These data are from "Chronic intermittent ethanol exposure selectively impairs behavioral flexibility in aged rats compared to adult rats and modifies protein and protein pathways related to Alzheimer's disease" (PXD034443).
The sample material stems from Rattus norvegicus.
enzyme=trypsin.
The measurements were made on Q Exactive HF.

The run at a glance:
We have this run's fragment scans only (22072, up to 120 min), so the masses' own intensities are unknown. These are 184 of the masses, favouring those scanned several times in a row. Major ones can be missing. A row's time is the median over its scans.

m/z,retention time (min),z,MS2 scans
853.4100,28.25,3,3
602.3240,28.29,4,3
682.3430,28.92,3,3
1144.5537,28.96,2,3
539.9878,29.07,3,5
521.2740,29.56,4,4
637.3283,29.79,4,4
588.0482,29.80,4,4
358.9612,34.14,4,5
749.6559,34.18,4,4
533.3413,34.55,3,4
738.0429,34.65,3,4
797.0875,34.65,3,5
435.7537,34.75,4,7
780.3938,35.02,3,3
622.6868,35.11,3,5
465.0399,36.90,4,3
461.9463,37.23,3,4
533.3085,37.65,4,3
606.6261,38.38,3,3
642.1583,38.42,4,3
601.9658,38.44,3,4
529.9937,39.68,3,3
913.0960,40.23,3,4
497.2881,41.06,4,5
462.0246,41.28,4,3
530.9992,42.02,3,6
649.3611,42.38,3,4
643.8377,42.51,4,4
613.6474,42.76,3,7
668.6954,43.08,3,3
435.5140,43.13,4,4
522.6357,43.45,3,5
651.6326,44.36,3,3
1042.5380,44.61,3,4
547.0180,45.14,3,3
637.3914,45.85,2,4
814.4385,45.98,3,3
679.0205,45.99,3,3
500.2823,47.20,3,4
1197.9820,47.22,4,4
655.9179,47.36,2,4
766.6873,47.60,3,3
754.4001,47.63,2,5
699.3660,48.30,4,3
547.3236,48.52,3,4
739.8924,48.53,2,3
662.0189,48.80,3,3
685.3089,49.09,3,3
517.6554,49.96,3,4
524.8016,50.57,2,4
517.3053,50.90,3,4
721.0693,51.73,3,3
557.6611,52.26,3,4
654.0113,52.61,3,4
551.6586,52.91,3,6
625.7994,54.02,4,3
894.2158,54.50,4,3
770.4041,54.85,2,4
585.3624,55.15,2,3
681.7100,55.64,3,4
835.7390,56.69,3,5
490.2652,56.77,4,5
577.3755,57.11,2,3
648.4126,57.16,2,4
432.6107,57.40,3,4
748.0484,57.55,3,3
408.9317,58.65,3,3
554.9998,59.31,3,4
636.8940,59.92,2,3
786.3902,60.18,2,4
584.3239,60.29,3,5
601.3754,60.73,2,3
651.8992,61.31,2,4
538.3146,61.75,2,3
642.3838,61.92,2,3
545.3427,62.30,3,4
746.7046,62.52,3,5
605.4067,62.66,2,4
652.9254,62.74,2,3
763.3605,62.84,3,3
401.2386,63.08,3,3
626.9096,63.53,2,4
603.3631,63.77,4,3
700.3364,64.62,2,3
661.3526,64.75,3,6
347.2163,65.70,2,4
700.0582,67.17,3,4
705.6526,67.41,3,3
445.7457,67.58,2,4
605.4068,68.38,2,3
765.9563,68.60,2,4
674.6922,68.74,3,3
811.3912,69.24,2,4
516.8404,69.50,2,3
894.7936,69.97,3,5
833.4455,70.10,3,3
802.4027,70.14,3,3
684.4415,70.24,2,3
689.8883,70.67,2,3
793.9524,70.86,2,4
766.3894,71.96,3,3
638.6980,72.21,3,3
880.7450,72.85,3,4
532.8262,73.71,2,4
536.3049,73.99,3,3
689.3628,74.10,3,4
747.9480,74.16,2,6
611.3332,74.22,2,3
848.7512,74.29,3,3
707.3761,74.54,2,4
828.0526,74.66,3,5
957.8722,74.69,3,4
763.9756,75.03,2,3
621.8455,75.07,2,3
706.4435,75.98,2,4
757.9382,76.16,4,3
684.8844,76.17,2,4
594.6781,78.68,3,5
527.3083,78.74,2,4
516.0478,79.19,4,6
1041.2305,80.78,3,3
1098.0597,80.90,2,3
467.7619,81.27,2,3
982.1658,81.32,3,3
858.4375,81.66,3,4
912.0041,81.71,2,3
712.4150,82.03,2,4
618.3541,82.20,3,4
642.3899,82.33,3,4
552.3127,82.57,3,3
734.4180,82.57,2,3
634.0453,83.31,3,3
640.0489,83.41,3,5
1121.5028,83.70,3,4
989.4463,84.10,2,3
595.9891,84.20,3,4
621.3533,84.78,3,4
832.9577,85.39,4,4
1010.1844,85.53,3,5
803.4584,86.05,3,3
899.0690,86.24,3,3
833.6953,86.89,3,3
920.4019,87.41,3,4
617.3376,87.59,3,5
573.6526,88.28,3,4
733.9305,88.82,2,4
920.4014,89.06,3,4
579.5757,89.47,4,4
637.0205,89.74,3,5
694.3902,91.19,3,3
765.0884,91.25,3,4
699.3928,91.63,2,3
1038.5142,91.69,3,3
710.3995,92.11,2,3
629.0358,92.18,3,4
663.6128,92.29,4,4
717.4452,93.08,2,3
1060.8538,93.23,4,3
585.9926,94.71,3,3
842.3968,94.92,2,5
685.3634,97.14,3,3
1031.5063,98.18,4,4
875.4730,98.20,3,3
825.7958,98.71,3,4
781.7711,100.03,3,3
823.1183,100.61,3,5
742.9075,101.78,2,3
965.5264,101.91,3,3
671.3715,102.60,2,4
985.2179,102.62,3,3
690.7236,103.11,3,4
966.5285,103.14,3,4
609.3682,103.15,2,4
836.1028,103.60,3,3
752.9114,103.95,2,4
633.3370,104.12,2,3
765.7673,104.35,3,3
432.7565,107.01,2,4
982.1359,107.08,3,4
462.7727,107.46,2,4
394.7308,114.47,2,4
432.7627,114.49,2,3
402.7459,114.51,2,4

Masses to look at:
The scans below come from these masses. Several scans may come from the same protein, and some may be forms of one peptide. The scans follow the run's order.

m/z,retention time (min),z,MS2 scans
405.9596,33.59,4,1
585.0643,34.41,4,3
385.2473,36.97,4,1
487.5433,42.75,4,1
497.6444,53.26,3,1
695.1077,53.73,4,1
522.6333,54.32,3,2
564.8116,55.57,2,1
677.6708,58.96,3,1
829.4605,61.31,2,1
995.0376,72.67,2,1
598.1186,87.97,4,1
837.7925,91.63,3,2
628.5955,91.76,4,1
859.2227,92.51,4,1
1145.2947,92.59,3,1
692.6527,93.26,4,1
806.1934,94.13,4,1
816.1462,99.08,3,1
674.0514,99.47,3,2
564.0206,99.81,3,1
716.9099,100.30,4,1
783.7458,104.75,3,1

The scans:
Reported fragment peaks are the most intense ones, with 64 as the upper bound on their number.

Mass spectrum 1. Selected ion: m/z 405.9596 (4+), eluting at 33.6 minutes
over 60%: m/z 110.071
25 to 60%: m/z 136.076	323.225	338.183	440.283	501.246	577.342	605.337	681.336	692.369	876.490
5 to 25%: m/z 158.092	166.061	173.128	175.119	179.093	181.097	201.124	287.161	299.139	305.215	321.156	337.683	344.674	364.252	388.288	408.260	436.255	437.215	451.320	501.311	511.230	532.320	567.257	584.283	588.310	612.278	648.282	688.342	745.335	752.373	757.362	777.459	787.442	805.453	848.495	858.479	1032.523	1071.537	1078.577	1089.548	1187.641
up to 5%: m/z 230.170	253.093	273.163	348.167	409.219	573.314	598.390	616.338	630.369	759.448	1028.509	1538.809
Explained peaks: 175.119 (y(1) +R), 338.183 (y(2) +Y), 501.246 (y(3) +Y), 648.282 (y(4) +M[+15.9949]), 745.335 (y(5) +P), 605.337 (b(2) +[+304.2071]-YH), 692.369 (b(3) +S), 805.453 (b(4) +L), 876.490 (b(5) +A), 158.092 (y(1)-NH3), 321.156 (y(2)-NH3), 584.283 (y(4)-CH4SO), 681.336 (y(5)-CH4SO), 752.373 (y(6)-CH4SO), 1089.548 (y(9)-CH4SO), 337.683 (b(3)-H2O^2), 787.442 (b(4)-H2O), 858.479 (b(5)-H2O), 440.283 (a(1)), 577.342 (a(2)), 777.459 (a(4)), 848.495 (a(5)), 173.128 (int SL-CO), 201.124 (int SL), 409.219 (int HSLA), 110.071 (imm. H), 136.076 (imm. Y), 305.215 (whole tag)
Shortlist:
- [+304.2071]-YHSLAPM[+15.9949]YYR	99%
From: Ras-related protein Rab-5A (Rab5a, M0RC99)

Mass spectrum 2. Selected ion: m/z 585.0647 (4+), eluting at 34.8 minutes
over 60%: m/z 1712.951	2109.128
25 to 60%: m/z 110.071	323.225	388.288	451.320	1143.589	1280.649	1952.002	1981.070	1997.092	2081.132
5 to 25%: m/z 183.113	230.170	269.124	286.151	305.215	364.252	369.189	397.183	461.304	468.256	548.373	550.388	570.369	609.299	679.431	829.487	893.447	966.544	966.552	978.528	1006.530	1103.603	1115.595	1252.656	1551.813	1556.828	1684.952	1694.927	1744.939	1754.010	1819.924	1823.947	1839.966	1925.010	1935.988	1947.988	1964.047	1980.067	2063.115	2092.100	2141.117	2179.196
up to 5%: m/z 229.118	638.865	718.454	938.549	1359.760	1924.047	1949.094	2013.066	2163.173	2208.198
Explained peaks: 451.320 (y(1) +K[+304.2071]), 548.373 (y(2) +P), 978.528 (y(6)), 364.252 (a(1)), 305.215 (whole tag)
Shortlist:
- [+304.2071]-SYPQ[+0.9840]TPPPSPSVDEPK[+304.2071] selected as M+2	15%
- [+304.2071]-QYTLGEFAREQERLHR	15%
From: Vacuolar protein sorting 13 homolog D (Vps13d, A0A8I6GHP9), if the peptide is right

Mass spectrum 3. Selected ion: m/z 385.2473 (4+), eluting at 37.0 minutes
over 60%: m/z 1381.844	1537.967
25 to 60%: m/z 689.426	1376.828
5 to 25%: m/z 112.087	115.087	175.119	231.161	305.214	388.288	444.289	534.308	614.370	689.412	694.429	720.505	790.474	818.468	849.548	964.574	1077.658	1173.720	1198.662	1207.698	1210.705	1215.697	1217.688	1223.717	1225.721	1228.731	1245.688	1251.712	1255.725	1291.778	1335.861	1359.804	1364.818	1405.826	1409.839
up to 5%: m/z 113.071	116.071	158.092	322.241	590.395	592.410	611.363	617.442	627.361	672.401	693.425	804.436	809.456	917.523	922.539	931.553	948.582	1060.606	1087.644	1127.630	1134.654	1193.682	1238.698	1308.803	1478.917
Explained peaks: 175.119 (y(1) +R), 720.505 (y(3) +LK[+304.2071]), 849.548 (y(4) +E), 964.574 (y(5) +D), 1077.658 (y(6) +L), 231.161 (b(1)^2 +[+304.2071]-R), 689.426 (b(3) +LD), 818.468 (b(4) +E), 931.553 (b(5) +L), 158.092 (y(1)-NH3), 590.395 (y(2)-NH3), 672.401 (b(3)-NH3), 790.474 (a(4)), 1537.967 (prec), 112.087 (imm. R-NH3), 305.214 (whole tag)
Shortlist:
- [+304.2071]-RLDELK[+304.2071]R	99%
From: Nucleobindin-2 (Nucb2, Q9JI85) (or a close relative)

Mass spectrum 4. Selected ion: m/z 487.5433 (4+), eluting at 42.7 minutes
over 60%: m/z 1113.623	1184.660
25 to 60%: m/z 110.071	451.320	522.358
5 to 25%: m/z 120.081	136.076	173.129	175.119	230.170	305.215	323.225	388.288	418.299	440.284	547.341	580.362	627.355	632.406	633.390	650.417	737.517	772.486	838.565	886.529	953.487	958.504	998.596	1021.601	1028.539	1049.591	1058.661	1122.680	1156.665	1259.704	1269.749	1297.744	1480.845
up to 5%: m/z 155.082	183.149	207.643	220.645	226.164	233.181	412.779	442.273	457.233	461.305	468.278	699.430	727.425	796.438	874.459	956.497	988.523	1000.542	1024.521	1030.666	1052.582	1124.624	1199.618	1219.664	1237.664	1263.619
Explained peaks: 451.320 (y(1) +K[+304.2071]), 226.164 (y(1)^2), 522.358 (y(2) +A), 650.417 (y(3) +Q), 737.517 (b(1) +[+304.2071]-K[+304.2071]), 838.565 (b(2) +T), 998.596 (b(3) +C[+57.0215]), 1113.623 (b(4) +D), 1184.660 (b(5) +A), 1297.744 (b(6) +L), 632.406 (y(3)-H2O), 633.390 (y(3)-NH3), 1156.665 (a(5)), 1269.749 (a(6)), 305.215 (whole tag)
Shortlist:
- [+304.2071]-K[+304.2071]TC[+57.0215]DALQAK[+304.2071]	99%
From: proton-translocating NAD(P)(+) transhydrogenase (Nnt, A0A8I6A0P0)

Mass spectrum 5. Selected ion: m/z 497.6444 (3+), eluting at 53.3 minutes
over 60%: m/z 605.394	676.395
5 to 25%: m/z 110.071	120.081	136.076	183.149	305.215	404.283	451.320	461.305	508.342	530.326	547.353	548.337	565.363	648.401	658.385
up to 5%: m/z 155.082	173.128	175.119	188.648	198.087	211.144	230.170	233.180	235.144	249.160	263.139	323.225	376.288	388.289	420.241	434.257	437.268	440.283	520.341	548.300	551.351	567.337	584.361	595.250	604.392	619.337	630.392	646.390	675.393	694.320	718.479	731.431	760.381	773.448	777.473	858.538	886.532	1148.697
Explained peaks: 451.320 (y(1) +K[+304.2071]), 508.342 (y(2) +G), 605.394 (y(3) +P), 718.479 (y(4) +L), 404.283 (b(1) +[+304.2071]-V), 461.305 (b(2) +G), 548.337 (b(3) +S), 676.395 (b(4) +Q), 773.448 (b(5) +P), 886.532 (b(6) +L), 530.326 (b(3)-H2O), 658.385 (b(4)-H2O), 376.288 (a(1)), 520.341 (a(3)), 648.401 (a(4)), 858.538 (a(6)), 155.082 (int PG), 183.149 (int PL-CO), 211.144 (int PL), 305.215 (whole tag)
Shortlist:
- [+304.2071]-VGSQPLPGK[+304.2071]	99%
From: Nucleoside-triphosphatase, cancer-related (Ntpcr, A0A8I6GIM3)

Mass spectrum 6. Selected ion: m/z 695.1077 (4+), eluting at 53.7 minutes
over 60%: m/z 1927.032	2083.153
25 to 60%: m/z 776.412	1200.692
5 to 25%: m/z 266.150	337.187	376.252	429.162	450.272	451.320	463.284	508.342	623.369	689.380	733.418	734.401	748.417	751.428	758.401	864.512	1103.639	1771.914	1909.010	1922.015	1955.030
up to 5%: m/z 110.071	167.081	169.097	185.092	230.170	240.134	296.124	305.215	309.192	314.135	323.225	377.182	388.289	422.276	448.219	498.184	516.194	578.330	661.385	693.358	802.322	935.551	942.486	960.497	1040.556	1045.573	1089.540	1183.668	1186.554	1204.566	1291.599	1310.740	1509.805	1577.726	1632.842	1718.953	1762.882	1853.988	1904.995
Explained peaks: 451.320 (y(1) +K[+304.2071]), 508.342 (y(2) +G), 623.369 (y(3) +D), 751.428 (y(4) +Q), 864.512 (y(5) +I), 935.551 (y(6) +A), 1103.639 (y(8) +PA), 1200.692 (y(9) +P), 376.252 (b(1) +[+304.2071]-A), 463.284 (b(2) +S), 689.380 (b(4) +PE), 776.412 (b(5) +S), 960.497 (b(7) +PS), 1089.540 (b(8) +E), 1204.566 (b(9) +D), 1291.599 (b(10) +S), 1577.726 (b(13) +SAQ), 733.418 (y(4)-H2O), 734.401 (y(4)-NH3), 1183.668 (y(9)-NH3), 1310.740 (y(10)-H2O), 758.401 (b(5)-H2O), 942.486 (b(7)-H2O), 1186.554 (b(9)-H2O), 661.385 (a(4)), 748.417 (a(5)), 167.081 (int SP-H2O), 169.097 (int PA), 185.092 (int SP), 240.134 (int PAA), 266.150 (int PPA), 296.124 (int SPE-H2O), 314.135 (int SPE), 337.187 (int PPAA), 429.162 (int PSED), 450.272 (int PPAAI), 516.194 (int PSEDS), 578.330 (int PPAAIQ), 305.215 (whole tag)
Shortlist:
- [+304.2071]-ASPESPSEDSSAQPPAAIQDGK[+304.2071]	99%
From: Cordon-bleu WH2 repeat protein-like 1 (Cobll1, A0ABK0LX00)

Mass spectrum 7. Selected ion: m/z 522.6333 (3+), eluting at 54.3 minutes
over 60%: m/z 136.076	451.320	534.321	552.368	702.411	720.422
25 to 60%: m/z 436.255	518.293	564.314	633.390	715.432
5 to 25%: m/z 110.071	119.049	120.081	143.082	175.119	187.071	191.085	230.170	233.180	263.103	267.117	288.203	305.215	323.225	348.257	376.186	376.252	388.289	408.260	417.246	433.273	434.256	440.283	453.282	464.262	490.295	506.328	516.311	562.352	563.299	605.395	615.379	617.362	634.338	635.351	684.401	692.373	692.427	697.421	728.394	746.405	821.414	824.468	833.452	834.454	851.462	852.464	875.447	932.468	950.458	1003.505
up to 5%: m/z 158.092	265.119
Explained peaks: 451.320 (y(1) +K[+304.2071]), 552.368 (y(2) +T), 715.432 (y(3) +Y), 376.252 (b(1) +[+304.2071]-A), 433.273 (b(2) +G), 534.321 (b(3) +T), 633.390 (b(4) +V), 720.422 (b(5) +S), 851.462 (b(6) +M), 697.421 (y(3)-H2O), 516.311 (b(3)-H2O), 615.379 (b(4)-H2O), 702.411 (b(5)-H2O), 833.452 (b(6)-H2O), 348.257 (a(1)), 506.328 (a(3)), 605.395 (a(4)), 692.427 (a(5)), 265.119 (int YT), 136.076 (imm. Y), 305.215 (whole tag)
Shortlist:
- [+304.2071]-AGTVSMYTK[+304.2071]	99%
From: proton-translocating NAD(P)(+) transhydrogenase (Nnt, A0A8I6A0P0)

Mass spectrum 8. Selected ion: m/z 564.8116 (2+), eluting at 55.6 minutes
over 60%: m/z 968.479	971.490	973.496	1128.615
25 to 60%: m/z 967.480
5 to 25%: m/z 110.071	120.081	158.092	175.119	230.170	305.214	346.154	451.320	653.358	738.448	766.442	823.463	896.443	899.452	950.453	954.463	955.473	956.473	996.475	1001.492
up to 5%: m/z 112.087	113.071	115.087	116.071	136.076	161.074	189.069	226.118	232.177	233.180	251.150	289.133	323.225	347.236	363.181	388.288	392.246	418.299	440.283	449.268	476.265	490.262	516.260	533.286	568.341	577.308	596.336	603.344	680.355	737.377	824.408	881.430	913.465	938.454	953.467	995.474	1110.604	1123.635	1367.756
Explained peaks: 175.119 (y(1) +R), 363.181 (y(3) +GM), 476.265 (y(4) +I), 533.286 (y(5) +G), 680.355 (y(6) +F), 737.377 (y(7) +G), 392.246 (b(1) +[+304.2071]-S), 449.268 (b(2) +G), 596.336 (b(3) +F), 653.358 (b(4) +G), 766.442 (b(5) +I), 823.463 (b(6) +G), 158.092 (y(1)-NH3), 289.133 (y(2)-NH3), 346.154 (y(3)-NH3), 516.260 (y(5)-NH3), 568.341 (a(3)), 738.448 (a(5)), 1128.615 (prec), 112.087 (imm. R-NH3), 120.081 (imm. F), 305.214 (whole tag)
Shortlist:
- [+304.2071]-SGFGIGMR	99%
From: Glutamate receptor ionotropic, NMDA 1 (Grin1, P35439)

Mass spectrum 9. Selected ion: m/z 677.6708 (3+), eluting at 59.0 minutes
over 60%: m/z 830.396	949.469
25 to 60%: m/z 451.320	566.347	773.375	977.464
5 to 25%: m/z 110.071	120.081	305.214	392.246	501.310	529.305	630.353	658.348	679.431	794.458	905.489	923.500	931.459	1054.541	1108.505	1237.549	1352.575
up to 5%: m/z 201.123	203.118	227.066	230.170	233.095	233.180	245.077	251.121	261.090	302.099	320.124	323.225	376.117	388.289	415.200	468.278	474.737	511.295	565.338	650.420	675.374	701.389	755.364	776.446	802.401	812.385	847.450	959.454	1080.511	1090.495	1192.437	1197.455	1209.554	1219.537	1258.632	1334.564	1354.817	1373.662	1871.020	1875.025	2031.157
Explained peaks: 451.320 (y(1) +K[+304.2071]), 566.347 (y(2) +D), 679.431 (y(3) +L), 794.458 (y(4) +D), 923.500 (y(5) +E), 1054.541 (y(6) +M), 1258.632 (y(8) +GF), 1373.662 (y(9) +N[+0.9840]), 392.246 (b(1) +[+304.2071]-S), 529.305 (b(2) +H), 658.348 (b(3) +E), 773.375 (b(4) +N[+0.9840]), 830.396 (b(5) +G), 977.464 (b(6) +F), 1108.505 (b(7) +M), 1237.549 (b(8) +E), 1352.575 (b(9) +D), 776.446 (y(4)-H2O), 905.489 (y(5)-H2O), 511.295 (b(2)-H2O), 755.364 (b(4)-H2O), 812.385 (b(5)-H2O), 959.454 (b(6)-H2O), 1090.495 (b(7)-H2O), 1219.537 (b(8)-H2O), 1334.564 (b(9)-H2O), 501.310 (a(2)), 630.353 (a(3)), 802.401 (a(5)), 949.469 (a(6)), 1080.511 (a(7)), 1209.554 (a(8)), 227.066 (int EN[+0.9840]-H2O), 233.095 (int ME-CO), 245.077 (int EN[+0.9840]), 261.090 (int ME), 302.099 (int EN[+0.9840]G), 320.124 (int N[+0.9840]GF), 376.117 (int MED), 110.071 (imm. H), 120.081 (imm. F), 305.214 (whole tag)
Shortlist:
- [+304.2071]-SHEN[+0.9840]GFMEDLDK[+304.2071]	99%
From: Glutamate receptor ionotropic, NMDA 1 (Grin1, P35439)

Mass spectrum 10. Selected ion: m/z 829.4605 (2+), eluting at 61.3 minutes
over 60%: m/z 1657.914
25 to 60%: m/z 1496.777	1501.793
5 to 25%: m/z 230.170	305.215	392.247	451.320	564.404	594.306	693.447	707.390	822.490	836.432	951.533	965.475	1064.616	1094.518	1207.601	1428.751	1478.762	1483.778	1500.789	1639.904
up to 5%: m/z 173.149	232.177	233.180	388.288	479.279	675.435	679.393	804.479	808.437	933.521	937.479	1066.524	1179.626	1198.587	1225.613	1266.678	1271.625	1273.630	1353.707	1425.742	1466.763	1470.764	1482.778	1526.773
Explained peaks: 451.320 (y(1) +K[+304.2071]), 564.404 (y(2) +L), 693.447 (y(3) +E), 822.490 (y(4) +E), 951.533 (y(5) +E), 1064.616 (y(6) +L), 1266.678 (y(8) +SD), 392.247 (b(1) +[+304.2071]-S), 479.279 (b(2) +S), 594.306 (b(3) +D), 707.390 (b(4) +L), 836.432 (b(5) +E), 965.475 (b(6) +E), 1094.518 (b(7) +E), 1207.601 (b(8) +L), 675.435 (y(3)-H2O), 804.479 (y(4)-H2O), 933.521 (y(5)-H2O), 679.393 (a(4)), 808.437 (a(5)), 937.479 (a(6)), 1066.524 (a(7)), 1657.914 (prec), 305.215 (whole tag)
Shortlist:
- [+304.2071]-SSDLEEELK[+304.2071]	99%
From: Tropomyosin alpha-4 chain (Tpm4, P09495)

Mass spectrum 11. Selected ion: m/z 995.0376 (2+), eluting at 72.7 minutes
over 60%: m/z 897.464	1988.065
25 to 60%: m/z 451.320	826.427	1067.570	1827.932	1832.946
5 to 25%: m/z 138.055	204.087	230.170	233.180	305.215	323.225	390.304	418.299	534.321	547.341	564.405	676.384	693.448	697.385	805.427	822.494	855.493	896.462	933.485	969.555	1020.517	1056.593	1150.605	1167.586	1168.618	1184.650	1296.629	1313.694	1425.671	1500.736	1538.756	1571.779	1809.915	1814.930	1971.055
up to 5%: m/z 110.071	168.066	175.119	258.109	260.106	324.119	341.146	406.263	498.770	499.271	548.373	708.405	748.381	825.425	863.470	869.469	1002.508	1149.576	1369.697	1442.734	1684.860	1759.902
Explained peaks: 451.320 (y(1) +K[+304.2071]), 564.405 (y(2) +L), 693.448 (y(3) +E), 822.494 (y(4) +E), 969.555 (y(5) +F), 1056.593 (y(6) +S), 1184.650 (y(7) +Q), 1313.694 (y(8) +E), 1442.734 (y(9) +E), 1571.779 (y(10) +E), 418.299 (b(1) +[+304.2071]-I), 547.341 (b(2) +E), 676.384 (b(3) +E), 805.427 (b(4) +E), 933.485 (b(5) +Q), 1020.517 (b(6) +S), 1167.586 (b(7) +F), 1296.629 (b(8) +E), 1425.671 (b(9) +E), 1538.756 (b(10) +L), 1002.508 (b(6)-H2O), 1149.576 (b(7)-H2O), 390.304 (a(1)), 305.215 (whole tag)
Shortlist:
- [+304.2071]-IEEEQSFEELK[+304.2071]	99%
From: Vacuolar protein sorting 13 homolog D (Vps13d, A0A8I6GHP9)

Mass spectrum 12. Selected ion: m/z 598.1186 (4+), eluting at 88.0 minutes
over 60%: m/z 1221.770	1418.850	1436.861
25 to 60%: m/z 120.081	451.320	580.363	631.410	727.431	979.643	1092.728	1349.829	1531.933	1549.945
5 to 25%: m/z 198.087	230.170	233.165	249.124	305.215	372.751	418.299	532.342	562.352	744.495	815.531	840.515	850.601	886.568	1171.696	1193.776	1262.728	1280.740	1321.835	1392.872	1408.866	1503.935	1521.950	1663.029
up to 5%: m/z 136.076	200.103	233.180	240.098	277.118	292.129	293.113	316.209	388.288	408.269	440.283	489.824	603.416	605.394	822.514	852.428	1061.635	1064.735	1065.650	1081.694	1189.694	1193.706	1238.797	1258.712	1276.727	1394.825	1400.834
Explained peaks: 451.320 (y(1) +K[+304.2071]), 580.363 (y(2) +E), 727.431 (y(3) +F), 840.515 (y(4) +L), 418.299 (b(1) +[+304.2071]-I), 850.601 (b(2) +K[+304.2071]), 979.643 (b(3) +E), 1092.728 (b(4) +L), 1221.770 (b(5) +E), 1349.829 (b(6) +Q), 1436.861 (b(7) +S), 1549.945 (b(8) +L), 1663.029 (b(9) +L), 562.352 (y(2)-H2O), 1418.850 (b(7)-H2O), 1531.933 (b(8)-H2O), 1064.735 (a(4)), 1193.776 (a(5)), 1321.835 (a(6)), 1408.866 (a(7)), 1521.950 (a(8)), 249.124 (int FE-CO), 277.118 (int FE), 120.081 (imm. F), 305.215 (whole tag)
Shortlist:
- [+304.2071]-IK[+304.2071]ELEQSLLFEK[+304.2071]	99%
From: CAP-Gly domain-containing linker protein 1 (Clip1, Q9JK25)

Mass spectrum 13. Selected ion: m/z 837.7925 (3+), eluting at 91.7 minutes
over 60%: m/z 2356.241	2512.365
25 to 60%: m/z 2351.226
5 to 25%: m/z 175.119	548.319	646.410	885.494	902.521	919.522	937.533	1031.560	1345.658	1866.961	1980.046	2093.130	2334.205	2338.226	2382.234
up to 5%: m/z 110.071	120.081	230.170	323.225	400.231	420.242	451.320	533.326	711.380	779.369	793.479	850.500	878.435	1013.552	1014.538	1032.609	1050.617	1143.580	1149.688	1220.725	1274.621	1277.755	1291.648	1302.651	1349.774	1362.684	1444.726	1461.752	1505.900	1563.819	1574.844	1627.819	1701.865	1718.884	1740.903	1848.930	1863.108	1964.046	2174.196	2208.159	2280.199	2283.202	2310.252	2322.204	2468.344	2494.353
Explained peaks: 175.119 (y(1) +R), 548.319 (y(4) +PIY), 902.521 (y(7) +PTR), 1031.560 (y(8) +E), 1291.648 (y(10) +ME), 1362.684 (y(11) +A), 1461.752 (y(12) +V), 1574.844 (y(13) +I), 1718.884 (y(15) +GS), 420.242 (b(1) +[+304.2071]-D), 533.326 (b(2) +L), 646.410 (b(3) +L), 793.479 (b(4) +F), 850.500 (b(5) +G), 937.533 (b(6) +S), 1050.617 (b(7) +I), 1149.688 (b(8) +V), 1220.725 (b(9) +A), 1964.046 (b(15)), 2174.196 (b(17) +PI), 885.494 (y(7)-NH3), 1013.552 (y(8)-H2O), 1014.538 (y(8)-NH3), 1143.580 (y(9)-NH3), 1274.621 (y(10)-NH3), 1345.658 (y(11)-NH3), 1444.726 (y(12)-NH3), 1701.865 (y(15)-NH3), 1848.930 (y(16)-NH3), 919.522 (b(6)-H2O), 1032.609 (b(7)-H2O), 120.081 (imm. F)
Shortlist:
- [+304.2071]-DLLFGSIVAMEEPTRPIYR	99%
From: Chondroitin sulfate proteoglycan 4 (Cspg4, Q00657)

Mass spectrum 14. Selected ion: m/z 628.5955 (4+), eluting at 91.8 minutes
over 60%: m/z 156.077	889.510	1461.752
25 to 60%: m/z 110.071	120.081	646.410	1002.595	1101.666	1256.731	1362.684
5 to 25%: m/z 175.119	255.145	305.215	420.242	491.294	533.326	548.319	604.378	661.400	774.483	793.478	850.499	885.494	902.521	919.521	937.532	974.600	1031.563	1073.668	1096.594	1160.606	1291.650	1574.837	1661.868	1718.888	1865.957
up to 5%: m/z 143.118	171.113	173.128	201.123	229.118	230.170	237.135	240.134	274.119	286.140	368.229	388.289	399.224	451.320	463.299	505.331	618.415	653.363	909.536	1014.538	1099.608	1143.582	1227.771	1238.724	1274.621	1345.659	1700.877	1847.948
The same neutral mass as scan 13, in a different charge state and at about the same time. The peaks in common include scan 13's y(4), y(7), y(8), y(10), y(11), y(12), y(13) and y(15).
Explained peaks: 175.119 (y(1) +R), 548.319 (y(4) +PIY), 902.521 (y(7) +PTR), 1031.563 (y(8) +E), 1160.606 (y(9) +E), 1291.650 (y(10) +M), 1362.684 (y(11) +A), 1461.752 (y(12) +V), 1574.837 (y(13) +I), 1661.868 (y(14) +S), 1718.888 (y(15) +G), 1865.957 (y(16) +F), 420.242 (b(1) +[+304.2071]-D), 533.326 (b(2) +L), 646.410 (b(3) +L), 793.478 (b(4) +F), 850.499 (b(5) +G), 937.532 (b(6) +S), 885.494 (y(7)-NH3), 1014.538 (y(8)-NH3), 1143.582 (y(9)-NH3), 1274.621 (y(10)-NH3), 1345.659 (y(11)-NH3), 1700.877 (y(15)-H2O), 1847.948 (y(16)-H2O), 919.521 (b(6)-H2O), 505.331 (a(2)), 618.415 (a(3)), 909.536 (a(6)), 143.118 (int VA-CO), 171.113 (int VA), 173.128 (int SI-CO), 201.123 (int SI), 120.081 (imm. F), 305.215 (whole tag)
Shortlist:
- [+304.2071]-DLLFGSIVAMEEPTRPIYR	99%
From: Chondroitin sulfate proteoglycan 4 (Cspg4, Q00657)

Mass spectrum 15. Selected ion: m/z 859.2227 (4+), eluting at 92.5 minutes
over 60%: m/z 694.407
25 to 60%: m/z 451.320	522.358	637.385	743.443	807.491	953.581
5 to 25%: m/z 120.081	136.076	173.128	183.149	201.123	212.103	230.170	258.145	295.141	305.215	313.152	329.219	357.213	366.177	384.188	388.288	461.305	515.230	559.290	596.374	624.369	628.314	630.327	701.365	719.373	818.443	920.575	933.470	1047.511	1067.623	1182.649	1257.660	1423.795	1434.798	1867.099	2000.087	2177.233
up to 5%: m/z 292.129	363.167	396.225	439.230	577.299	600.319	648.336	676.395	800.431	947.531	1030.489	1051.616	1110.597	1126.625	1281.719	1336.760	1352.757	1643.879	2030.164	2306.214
Explained peaks: 451.320 (y(1) +K[+304.2071]), 522.358 (y(2) +A), 637.385 (y(3) +D), 694.407 (y(4) +G), 807.491 (y(5) +L), 920.575 (y(6) +L), 1051.616 (y(7) +M), 1434.798 (y(11)), 1867.099 (y(12) +K[+304.2071]), 2030.164 (y(13) +Y), 2177.233 (y(14) +F), 201.123 (b(2) +SL), 258.145 (b(3) +G), 357.213 (b(4) +V), 577.299 (b(6) +GY), 648.336 (b(7) +A), 719.373 (b(8) +A), 818.443 (b(9) +V), 933.470 (b(10) +D), 1047.511 (b(11) +N), 1257.660 (b(13) +PI), 2000.087 (b(16) +FYK[+304.2071]), 676.395 (y(4)-H2O), 396.225 (b(5)-H2O), 559.290 (b(6)-H2O), 630.327 (b(7)-H2O), 701.365 (b(8)-H2O), 800.431 (b(9)-H2O), 1030.489 (b(11)-NH3), 173.128 (a(2)), 329.219 (a(4)), 212.103 (int NP), 292.129 (int GYA), 295.141 (int PNT-H2O), 313.152 (int PNT), 363.167 (int GYAA), 384.188 (int PNTA), 515.230 (int PNTAM), 596.374 (int YK[+304.2071]), 628.314 (int PNTAML), 743.443 (int FYK[+304.2071]), 953.581 (int PIFYK[+304.2071]), 120.081 (imm. F), 136.076 (imm. Y), 305.215 (whole tag)
Shortlist:
- SLGVGYAAVDNPIFYK[+304.2071]PNTAMLLGDAK[+304.2071]	99%
From: proton-translocating NAD(P)(+) transhydrogenase (Nnt, A0A8I6A0P0)

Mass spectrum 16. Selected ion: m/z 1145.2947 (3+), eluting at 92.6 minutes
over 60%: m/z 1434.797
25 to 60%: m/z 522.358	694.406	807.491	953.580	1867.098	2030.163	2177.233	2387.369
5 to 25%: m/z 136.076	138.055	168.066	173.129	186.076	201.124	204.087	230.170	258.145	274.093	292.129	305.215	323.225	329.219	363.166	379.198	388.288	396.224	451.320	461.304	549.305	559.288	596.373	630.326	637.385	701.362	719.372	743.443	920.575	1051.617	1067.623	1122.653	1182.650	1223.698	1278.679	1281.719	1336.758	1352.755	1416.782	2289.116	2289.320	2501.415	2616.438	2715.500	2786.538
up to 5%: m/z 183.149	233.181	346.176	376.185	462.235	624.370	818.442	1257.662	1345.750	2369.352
Same neutral mass as scan 15, in a different charge state and at about the same time. Shared peaks include scan 15's y(4), y(5), y(6), y(7), y(11), y(12), y(13) and y(14).
Explained peaks: 451.320 (y(1) +K[+304.2071]), 522.358 (y(2) +A), 637.385 (y(3) +D), 694.406 (y(4) +G), 807.491 (y(5) +L), 920.575 (y(6) +L), 1051.617 (y(7) +M), 1122.653 (y(8) +A), 1223.698 (y(9) +T), 1434.797 (y(11) +PN), 1867.098 (y(12) +K[+304.2071]), 2030.163 (y(13) +Y), 2177.233 (y(14) +F), 2387.369 (y(16) +PI), 2501.415 (y(17) +N), 2616.438 (y(18) +D), 2715.500 (y(19) +V), 2786.538 (y(20) +A), 201.124 (b(2) +SL), 258.145 (b(3) +G), 719.372 (b(8)), 818.442 (b(9) +V), 1416.782 (y(11)-H2O), 2369.352 (y(16)-H2O), 396.224 (b(5)-H2O), 559.288 (b(6)-H2O), 630.326 (b(7)-H2O), 701.362 (b(8)-H2O), 173.129 (a(2)), 292.129 (int GYA), 363.166 (int GYAA), 596.373 (int YK[+304.2071]), 743.443 (int FYK[+304.2071]), 953.580 (int PIFYK[+304.2071]), 136.076 (imm. Y), 305.215 (whole tag)
Shortlist:
- SLGVGYAAVDNPIFYK[+304.2071]PNTAMLLGDAK[+304.2071]	99%
From: proton-translocating NAD(P)(+) transhydrogenase (Nnt, A0A8I6A0P0)

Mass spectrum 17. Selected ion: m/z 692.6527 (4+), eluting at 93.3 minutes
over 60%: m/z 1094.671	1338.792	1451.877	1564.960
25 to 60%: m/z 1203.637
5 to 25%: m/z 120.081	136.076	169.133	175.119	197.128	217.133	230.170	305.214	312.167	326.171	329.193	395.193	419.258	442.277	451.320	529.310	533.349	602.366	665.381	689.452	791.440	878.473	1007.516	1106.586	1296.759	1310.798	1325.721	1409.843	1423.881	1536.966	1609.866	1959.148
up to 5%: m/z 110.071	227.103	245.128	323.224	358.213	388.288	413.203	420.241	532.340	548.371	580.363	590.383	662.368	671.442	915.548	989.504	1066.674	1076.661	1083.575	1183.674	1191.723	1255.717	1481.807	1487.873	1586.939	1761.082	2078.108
Explained peaks: 175.119 (y(1) +R), 329.193 (y(3) +PG), 442.277 (y(4) +I), 529.310 (y(5) +S), 791.440 (y(7) +VY), 878.473 (y(8) +S), 1007.516 (y(9) +E), 1106.586 (y(10) +V), 1203.637 (y(11) +P), 420.241 (b(1) +[+304.2071]-D), 662.368 (b(3) +LE), 1094.671 (b(4) +K[+304.2071]), 1191.723 (b(5) +P), 1338.792 (b(6) +F), 1451.877 (b(7) +L), 1564.960 (b(8) +L), 1761.082 (b(10) +PV), 312.167 (y(3)-NH3), 989.504 (y(9)-H2O), 1076.661 (b(4)-H2O), 1959.148 (b(12)-H2O), 1066.674 (a(4)), 1310.798 (a(6)), 1423.881 (a(7)), 1536.966 (a(8)), 169.133 (int PV-CO), 197.128 (int PV), 217.133 (int PF-CO), 245.128 (int PF), 326.171 (int PVE), 358.213 (int PFL), 413.203 (int PVES), 120.081 (imm. F), 136.076 (imm. Y), 305.214 (whole tag)
Shortlist:
- [+304.2071]-DLEK[+304.2071]PFLLPVESVYSIPGR	99%
From: Elongation factor Tu, mitochondrial (Tufm, P85834)

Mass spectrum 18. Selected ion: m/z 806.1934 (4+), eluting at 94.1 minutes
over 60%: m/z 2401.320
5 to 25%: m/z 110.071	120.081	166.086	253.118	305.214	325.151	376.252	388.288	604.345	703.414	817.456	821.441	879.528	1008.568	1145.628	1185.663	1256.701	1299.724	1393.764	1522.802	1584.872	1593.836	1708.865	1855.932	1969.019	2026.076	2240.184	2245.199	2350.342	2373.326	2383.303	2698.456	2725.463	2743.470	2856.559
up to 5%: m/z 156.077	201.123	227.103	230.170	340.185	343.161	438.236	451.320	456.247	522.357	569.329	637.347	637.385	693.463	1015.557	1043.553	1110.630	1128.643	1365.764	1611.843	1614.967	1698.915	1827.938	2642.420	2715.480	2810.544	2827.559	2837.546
Explained peaks: 166.086 (y(1) +F), 253.118 (y(2) +S), 821.441 (y(8)), 376.252 (b(1) +[+304.2071]-A), 604.345 (b(3) +PM), 703.414 (b(4) +V), 817.456 (b(5) +N), 1015.557 (b(7) +PT), 1128.643 (b(8) +L), 1185.663 (b(9) +G), 1256.701 (b(10) +A), 1393.764 (b(11) +H), 1522.802 (b(12) +E), 1593.836 (b(13) +A), 1708.865 (b(14) +D), 1855.932 (b(15) +F), 1969.019 (b(16) +L), 2401.320 (b(17) +K[+304.2071]), 2642.420 (b(20) +PSG), 2743.470 (b(21) +T), 2856.559 (b(22) +L), 1145.628 (y(19)-H2O^2), 1110.630 (b(8)-H2O), 2383.303 (b(17)-H2O), 2725.463 (b(21)-H2O), 1365.764 (a(11)), 1827.938 (a(15)), 2373.326 (a(17)), 2715.480 (a(21)), 201.123 (int IS), 343.161 (int PSGT), 456.247 (int PSGTL), 569.329 (int PSGTLI), 693.463 (int FLK[+304.2071]), 110.071 (imm. H), 120.081 (imm. F), 305.214 (whole tag)
Shortlist:
- [+304.2071]-APMVNPTLGAHEADFLK[+304.2071]PSGTLISF	99%
From: proton-translocating NAD(P)(+) transhydrogenase (Nnt, A0A8I6A0P0)

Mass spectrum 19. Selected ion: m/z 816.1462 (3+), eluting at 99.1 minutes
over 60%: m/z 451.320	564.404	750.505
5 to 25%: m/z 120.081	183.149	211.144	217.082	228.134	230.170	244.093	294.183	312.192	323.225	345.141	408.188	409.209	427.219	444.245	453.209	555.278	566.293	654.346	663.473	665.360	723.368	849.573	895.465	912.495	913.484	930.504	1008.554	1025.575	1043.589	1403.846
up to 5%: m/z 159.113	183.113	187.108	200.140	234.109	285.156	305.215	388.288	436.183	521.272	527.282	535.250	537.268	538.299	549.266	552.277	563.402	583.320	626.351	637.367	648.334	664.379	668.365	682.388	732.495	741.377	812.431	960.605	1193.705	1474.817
Explained peaks: 451.320 (y(1) +K[+304.2071]), 564.404 (y(2) +I), 663.473 (y(3) +V), 750.505 (y(4) +S), 849.573 (y(5) +V), 1193.705 (y(8) +TDQ), 1403.846 (y(10) +PL), 228.134 (b(2) +LN), 285.156 (b(3) +G), 583.320 (b(6) +QGL), 682.388 (b(7) +V), 930.504 (b(9) +FT), 1043.589 (b(10) +L), 732.495 (y(4)-H2O), 960.605 (y(6)-NH3), 453.209 (b(5)-NH3), 566.293 (b(6)-NH3), 664.379 (b(7)-H2O), 665.360 (b(7)-NH3), 812.431 (b(8)-NH3), 912.495 (b(9)-H2O), 913.484 (b(9)-NH3), 1025.575 (b(10)-H2O), 200.140 (a(2)), 159.113 (int VS-CO), 183.149 (int LP-CO), 187.108 (int VS), 211.144 (int LP), 217.082 (int TD), 244.093 (int DQ), 294.183 (int TLP-H2O), 312.192 (int TLP), 345.141 (int TDQ), 427.219 (int PLTD), 555.278 (int PLTDQ), 654.346 (int PLTDQV), 120.081 (imm. F), 305.215 (whole tag)
Shortlist:
- LNGQGLVFTLPLTDQVSVIK[+304.2071]	99%
From: Splicing factor 3A subunit 1 (Sf3a1, D3ZQM0)

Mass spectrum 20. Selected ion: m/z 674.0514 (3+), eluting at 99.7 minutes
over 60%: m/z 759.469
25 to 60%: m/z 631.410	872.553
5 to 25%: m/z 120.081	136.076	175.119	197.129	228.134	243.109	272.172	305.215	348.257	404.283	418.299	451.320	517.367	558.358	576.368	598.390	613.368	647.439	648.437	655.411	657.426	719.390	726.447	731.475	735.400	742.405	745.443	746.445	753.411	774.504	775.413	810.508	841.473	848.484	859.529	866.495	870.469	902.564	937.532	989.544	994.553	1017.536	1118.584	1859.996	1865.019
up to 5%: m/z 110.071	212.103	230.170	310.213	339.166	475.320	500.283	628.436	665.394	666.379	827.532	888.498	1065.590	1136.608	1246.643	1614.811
Explained peaks: 175.119 (y(1) +R), 272.172 (y(2) +P), 500.283 (y(4) +VE), 613.368 (y(5) +L), 742.405 (y(6) +E), 870.469 (y(7) +Q), 1017.536 (y(8) +F), 1118.584 (y(9) +T), 1246.643 (y(10) +Q), 475.320 (b(2) +[+304.2071]-GL), 576.368 (b(3) +T), 774.504 (b(5) +VV), 902.564 (b(6) +Q), 558.358 (b(3)-H2O), 657.426 (b(4)-H2O), 120.081 (imm. F), 305.215 (whole tag)
Shortlist:
- [+304.2071]-GLTVVQTFQELVEPR	98%
From: Farnesyl pyrophosphate synthase (Fdps, P05369)

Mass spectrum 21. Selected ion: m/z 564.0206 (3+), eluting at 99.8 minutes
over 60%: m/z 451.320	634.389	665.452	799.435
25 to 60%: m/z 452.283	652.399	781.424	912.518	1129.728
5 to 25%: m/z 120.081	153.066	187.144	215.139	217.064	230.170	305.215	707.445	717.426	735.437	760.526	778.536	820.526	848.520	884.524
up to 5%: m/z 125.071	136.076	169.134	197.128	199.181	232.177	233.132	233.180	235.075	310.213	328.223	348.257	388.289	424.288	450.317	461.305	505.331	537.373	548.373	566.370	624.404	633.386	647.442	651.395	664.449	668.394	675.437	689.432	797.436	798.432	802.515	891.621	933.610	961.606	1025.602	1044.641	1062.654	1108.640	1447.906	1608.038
Explained peaks: 451.320 (y(1) +K[+304.2071]), 665.452 (y(3) +TL), 778.536 (y(4) +L), 891.621 (y(5) +L), 452.283 (b(1) +[+304.2071]-F), 652.399 (b(3) +LS), 799.435 (b(4) +M[+15.9949]), 912.518 (b(5) +L), 1025.602 (b(6) +L), 647.442 (y(3)-H2O), 760.526 (y(4)-H2O), 634.389 (b(3)-H2O), 735.437 (b(4)-CH4SO), 781.424 (b(4)-H2O), 848.520 (b(5)-CH4SO), 961.606 (b(6)-CH4SO), 1062.654 (b(7)-CH4SO), 1108.640 (b(7)-H2O), 424.288 (a(1)), 537.373 (a(2)), 624.404 (a(3)), 884.524 (a(5)), 187.144 (int LT-CO), 197.128 (int LT-H2O), 215.139 (int LT), 217.064 (int SM[+15.9949]-H2O), 235.075 (int SM[+15.9949]), 310.213 (int LLT-H2O), 328.223 (int LLT), 120.081 (imm. F), 305.215 (whole tag)
Shortlist:
- [+304.2071]-FLSM[+15.9949]LLTLK[+304.2071]	99%
From: Long-chain-fatty-acid--CoA ligase ACSBG1 (Acsbg1, Q924N5) (or a close relative)

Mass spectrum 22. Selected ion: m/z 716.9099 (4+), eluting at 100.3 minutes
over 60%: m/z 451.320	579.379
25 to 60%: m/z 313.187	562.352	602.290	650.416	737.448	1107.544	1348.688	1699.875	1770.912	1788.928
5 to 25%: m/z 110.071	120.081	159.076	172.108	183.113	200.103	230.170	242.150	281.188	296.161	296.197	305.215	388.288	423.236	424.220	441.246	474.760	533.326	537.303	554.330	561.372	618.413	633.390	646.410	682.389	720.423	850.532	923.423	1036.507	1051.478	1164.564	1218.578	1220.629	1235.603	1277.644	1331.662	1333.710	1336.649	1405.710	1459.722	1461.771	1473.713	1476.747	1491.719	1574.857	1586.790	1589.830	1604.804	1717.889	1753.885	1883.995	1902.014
Explained peaks: 451.320 (y(1) +K[+304.2071]), 579.379 (y(2) +Q), 650.416 (y(3) +A), 737.448 (y(4) +S), 850.532 (y(5) +L), 200.103 (b(2) +QA), 313.187 (b(3) +L), 441.246 (b(4) +Q), 554.330 (b(5) +L), 682.389 (b(6) +Q), 1491.719 (b(14)), 1604.804 (b(15) +L), 1717.889 (b(16) +L), 1788.928 (b(17) +A), 1902.014 (b(18) +L), 561.372 (y(2)-H2O), 562.352 (y(2)-NH3), 633.390 (y(3)-NH3), 720.423 (y(4)-NH3), 296.161 (b(3)-NH3), 423.236 (b(4)-H2O), 424.220 (b(4)-NH3), 537.303 (b(5)-NH3), 1336.649 (b(13)-H2O), 1473.713 (b(14)-H2O), 1586.790 (b(15)-H2O), 1699.875 (b(16)-H2O), 1770.912 (b(17)-H2O), 1883.995 (b(18)-H2O), 172.108 (a(2)), 159.076 (int SA), 242.150 (int LQ), 110.071 (imm. H), 305.215 (whole tag)
Shortlist:
- QALQLQGDDANSLHLLALLLSAQK[+304.2071]	99%
From: Tetratricopeptide repeat protein 7B (Ttc7b, A0A8I6A7F1)

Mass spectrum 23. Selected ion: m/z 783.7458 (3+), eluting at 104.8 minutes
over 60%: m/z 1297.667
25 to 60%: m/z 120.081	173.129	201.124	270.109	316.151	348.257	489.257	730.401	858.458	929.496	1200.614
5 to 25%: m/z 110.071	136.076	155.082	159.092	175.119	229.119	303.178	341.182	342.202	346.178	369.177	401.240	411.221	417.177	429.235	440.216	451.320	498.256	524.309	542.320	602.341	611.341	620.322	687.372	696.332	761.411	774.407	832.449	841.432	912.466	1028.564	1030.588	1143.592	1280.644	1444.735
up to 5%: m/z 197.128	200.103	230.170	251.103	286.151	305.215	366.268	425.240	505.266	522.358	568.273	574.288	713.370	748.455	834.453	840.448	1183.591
Explained peaks: 175.119 (y(1) +R), 303.178 (y(2) +Q), 489.257 (y(3) +W), 602.341 (y(4) +L), 730.401 (y(5) +Q), 858.458 (y(6) +Q), 929.496 (y(7) +A), 1028.564 (y(8) +V), 1143.592 (y(9) +D), 1200.614 (y(10) +G), 1297.667 (y(11) +P), 1444.735 (y(12) +F), 201.124 (b(2) +TV), 316.151 (b(3) +D), 429.235 (b(4) +L), 542.320 (b(5) +L), 286.151 (y(2)-NH3), 713.370 (y(5)-NH3), 841.432 (y(6)-NH3), 912.466 (y(7)-NH3), 1183.591 (y(10)-NH3), 1280.644 (y(11)-NH3), 411.221 (b(4)-H2O), 524.309 (b(5)-H2O), 687.372 (b(6)-H2O), 774.407 (b(7)-H2O), 173.129 (a(2)), 401.240 (a(4)), 155.082 (int PG), 200.103 (int AQ), 229.119 (int DL), 251.103 (int YS), 270.109 (int PGD), 342.202 (int DLL), 369.177 (int PGDV), 417.177 (int FPGD), 440.216 (int PGDVA), 505.266 (int DLLY), 568.273 (int PGDVAQ), 120.081 (imm. F), 136.076 (imm. Y), 159.092 (imm. W)
Shortlist:
- TVDLLYSIFPGDVAQQLWQR	99%
From: Guanylate cyclase soluble subunit alpha-2 (Gucy1a2, Q9WVI4)

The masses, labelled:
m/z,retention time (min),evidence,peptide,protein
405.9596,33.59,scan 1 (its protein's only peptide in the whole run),[+304.2071]-YHSLAPM[+15.9949]YYR,Rab5a (rests on one peptide)
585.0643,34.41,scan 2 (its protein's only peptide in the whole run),[+304.2071]-SYPQ[+0.9840]TPPPSPSVDEPK[+304.2071] selected as M+2 (only a guess),"Vps13d, if the peptide is right (rests on one peptide)"
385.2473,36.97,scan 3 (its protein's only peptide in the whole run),[+304.2071]-RLDELK[+304.2071]R,Nucb2 (or a close relative) (rests on one peptide)
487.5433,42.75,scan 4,[+304.2071]-K[+304.2071]TC[+57.0215]DALQAK[+304.2071],Nnt
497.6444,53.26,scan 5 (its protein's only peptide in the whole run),[+304.2071]-VGSQPLPGK[+304.2071],Ntpcr (rests on one peptide)
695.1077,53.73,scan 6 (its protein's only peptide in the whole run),[+304.2071]-ASPESPSEDSSAQPPAAIQDGK[+304.2071],Cobll1 (rests on one peptide)
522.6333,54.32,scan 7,[+304.2071]-AGTVSMYTK[+304.2071],Nnt
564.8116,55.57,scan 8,[+304.2071]-SGFGIGMR,Grin1
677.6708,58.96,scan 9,[+304.2071]-SHEN[+0.9840]GFMEDLDK[+304.2071],Grin1
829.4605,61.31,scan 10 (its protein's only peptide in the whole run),[+304.2071]-SSDLEEELK[+304.2071],Tpm4 (rests on one peptide)
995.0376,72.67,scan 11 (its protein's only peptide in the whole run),[+304.2071]-IEEEQSFEELK[+304.2071],Vps13d (rests on one peptide)
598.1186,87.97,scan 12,[+304.2071]-IK[+304.2071]ELEQSLLFEK[+304.2071],Clip1
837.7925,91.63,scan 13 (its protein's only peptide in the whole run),[+304.2071]-DLLFGSIVAMEEPTRPIYR,Cspg4 (rests on one peptide)
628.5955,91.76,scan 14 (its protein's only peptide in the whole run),[+304.2071]-DLLFGSIVAMEEPTRPIYR,Cspg4 (rests on one peptide)
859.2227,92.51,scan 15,SLGVGYAAVDNPIFYK[+304.2071]PNTAMLLGDAK[+304.2071],Nnt
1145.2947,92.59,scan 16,SLGVGYAAVDNPIFYK[+304.2071]PNTAMLLGDAK[+304.2071],Nnt
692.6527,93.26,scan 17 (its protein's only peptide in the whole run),[+304.2071]-DLEK[+304.2071]PFLLPVESVYSIPGR,Tufm (rests on one peptide)
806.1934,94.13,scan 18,[+304.2071]-APMVNPTLGAHEADFLK[+304.2071]PSGTLISF,Nnt
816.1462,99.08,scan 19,LNGQGLVFTLPLTDQVSVIK[+304.2071],Sf3a1
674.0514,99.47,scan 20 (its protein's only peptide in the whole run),[+304.2071]-GLTVVQTFQELVEPR,Fdps (rests on one peptide)
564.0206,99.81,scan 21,[+304.2071]-FLSM[+15.9949]LLTLK[+304.2071],Acsbg1 (or a close relative)
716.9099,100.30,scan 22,QALQLQGDDANSLHLLALLLSAQK[+304.2071],Ttc7b
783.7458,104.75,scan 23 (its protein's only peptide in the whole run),TVDLLYSIFPGDVAQQLWQR,Gucy1a2 (rests on one peptide)

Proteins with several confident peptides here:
- Scans 4, 7, 15, 16 and 18: 4 peptides of proton-translocating NAD(P)(+) transhydrogenase (Nnt, A0A8I6A0P0). These scans cover residues 185-209, 518-526 and 1099-1134 of its 1141 residues.
- Scans 8 and 9: 2 peptides of Glutamate receptor ionotropic, NMDA 1 (Grin1, P35439). These scans cover residues 756-763 and 779-790 of its 938 residues.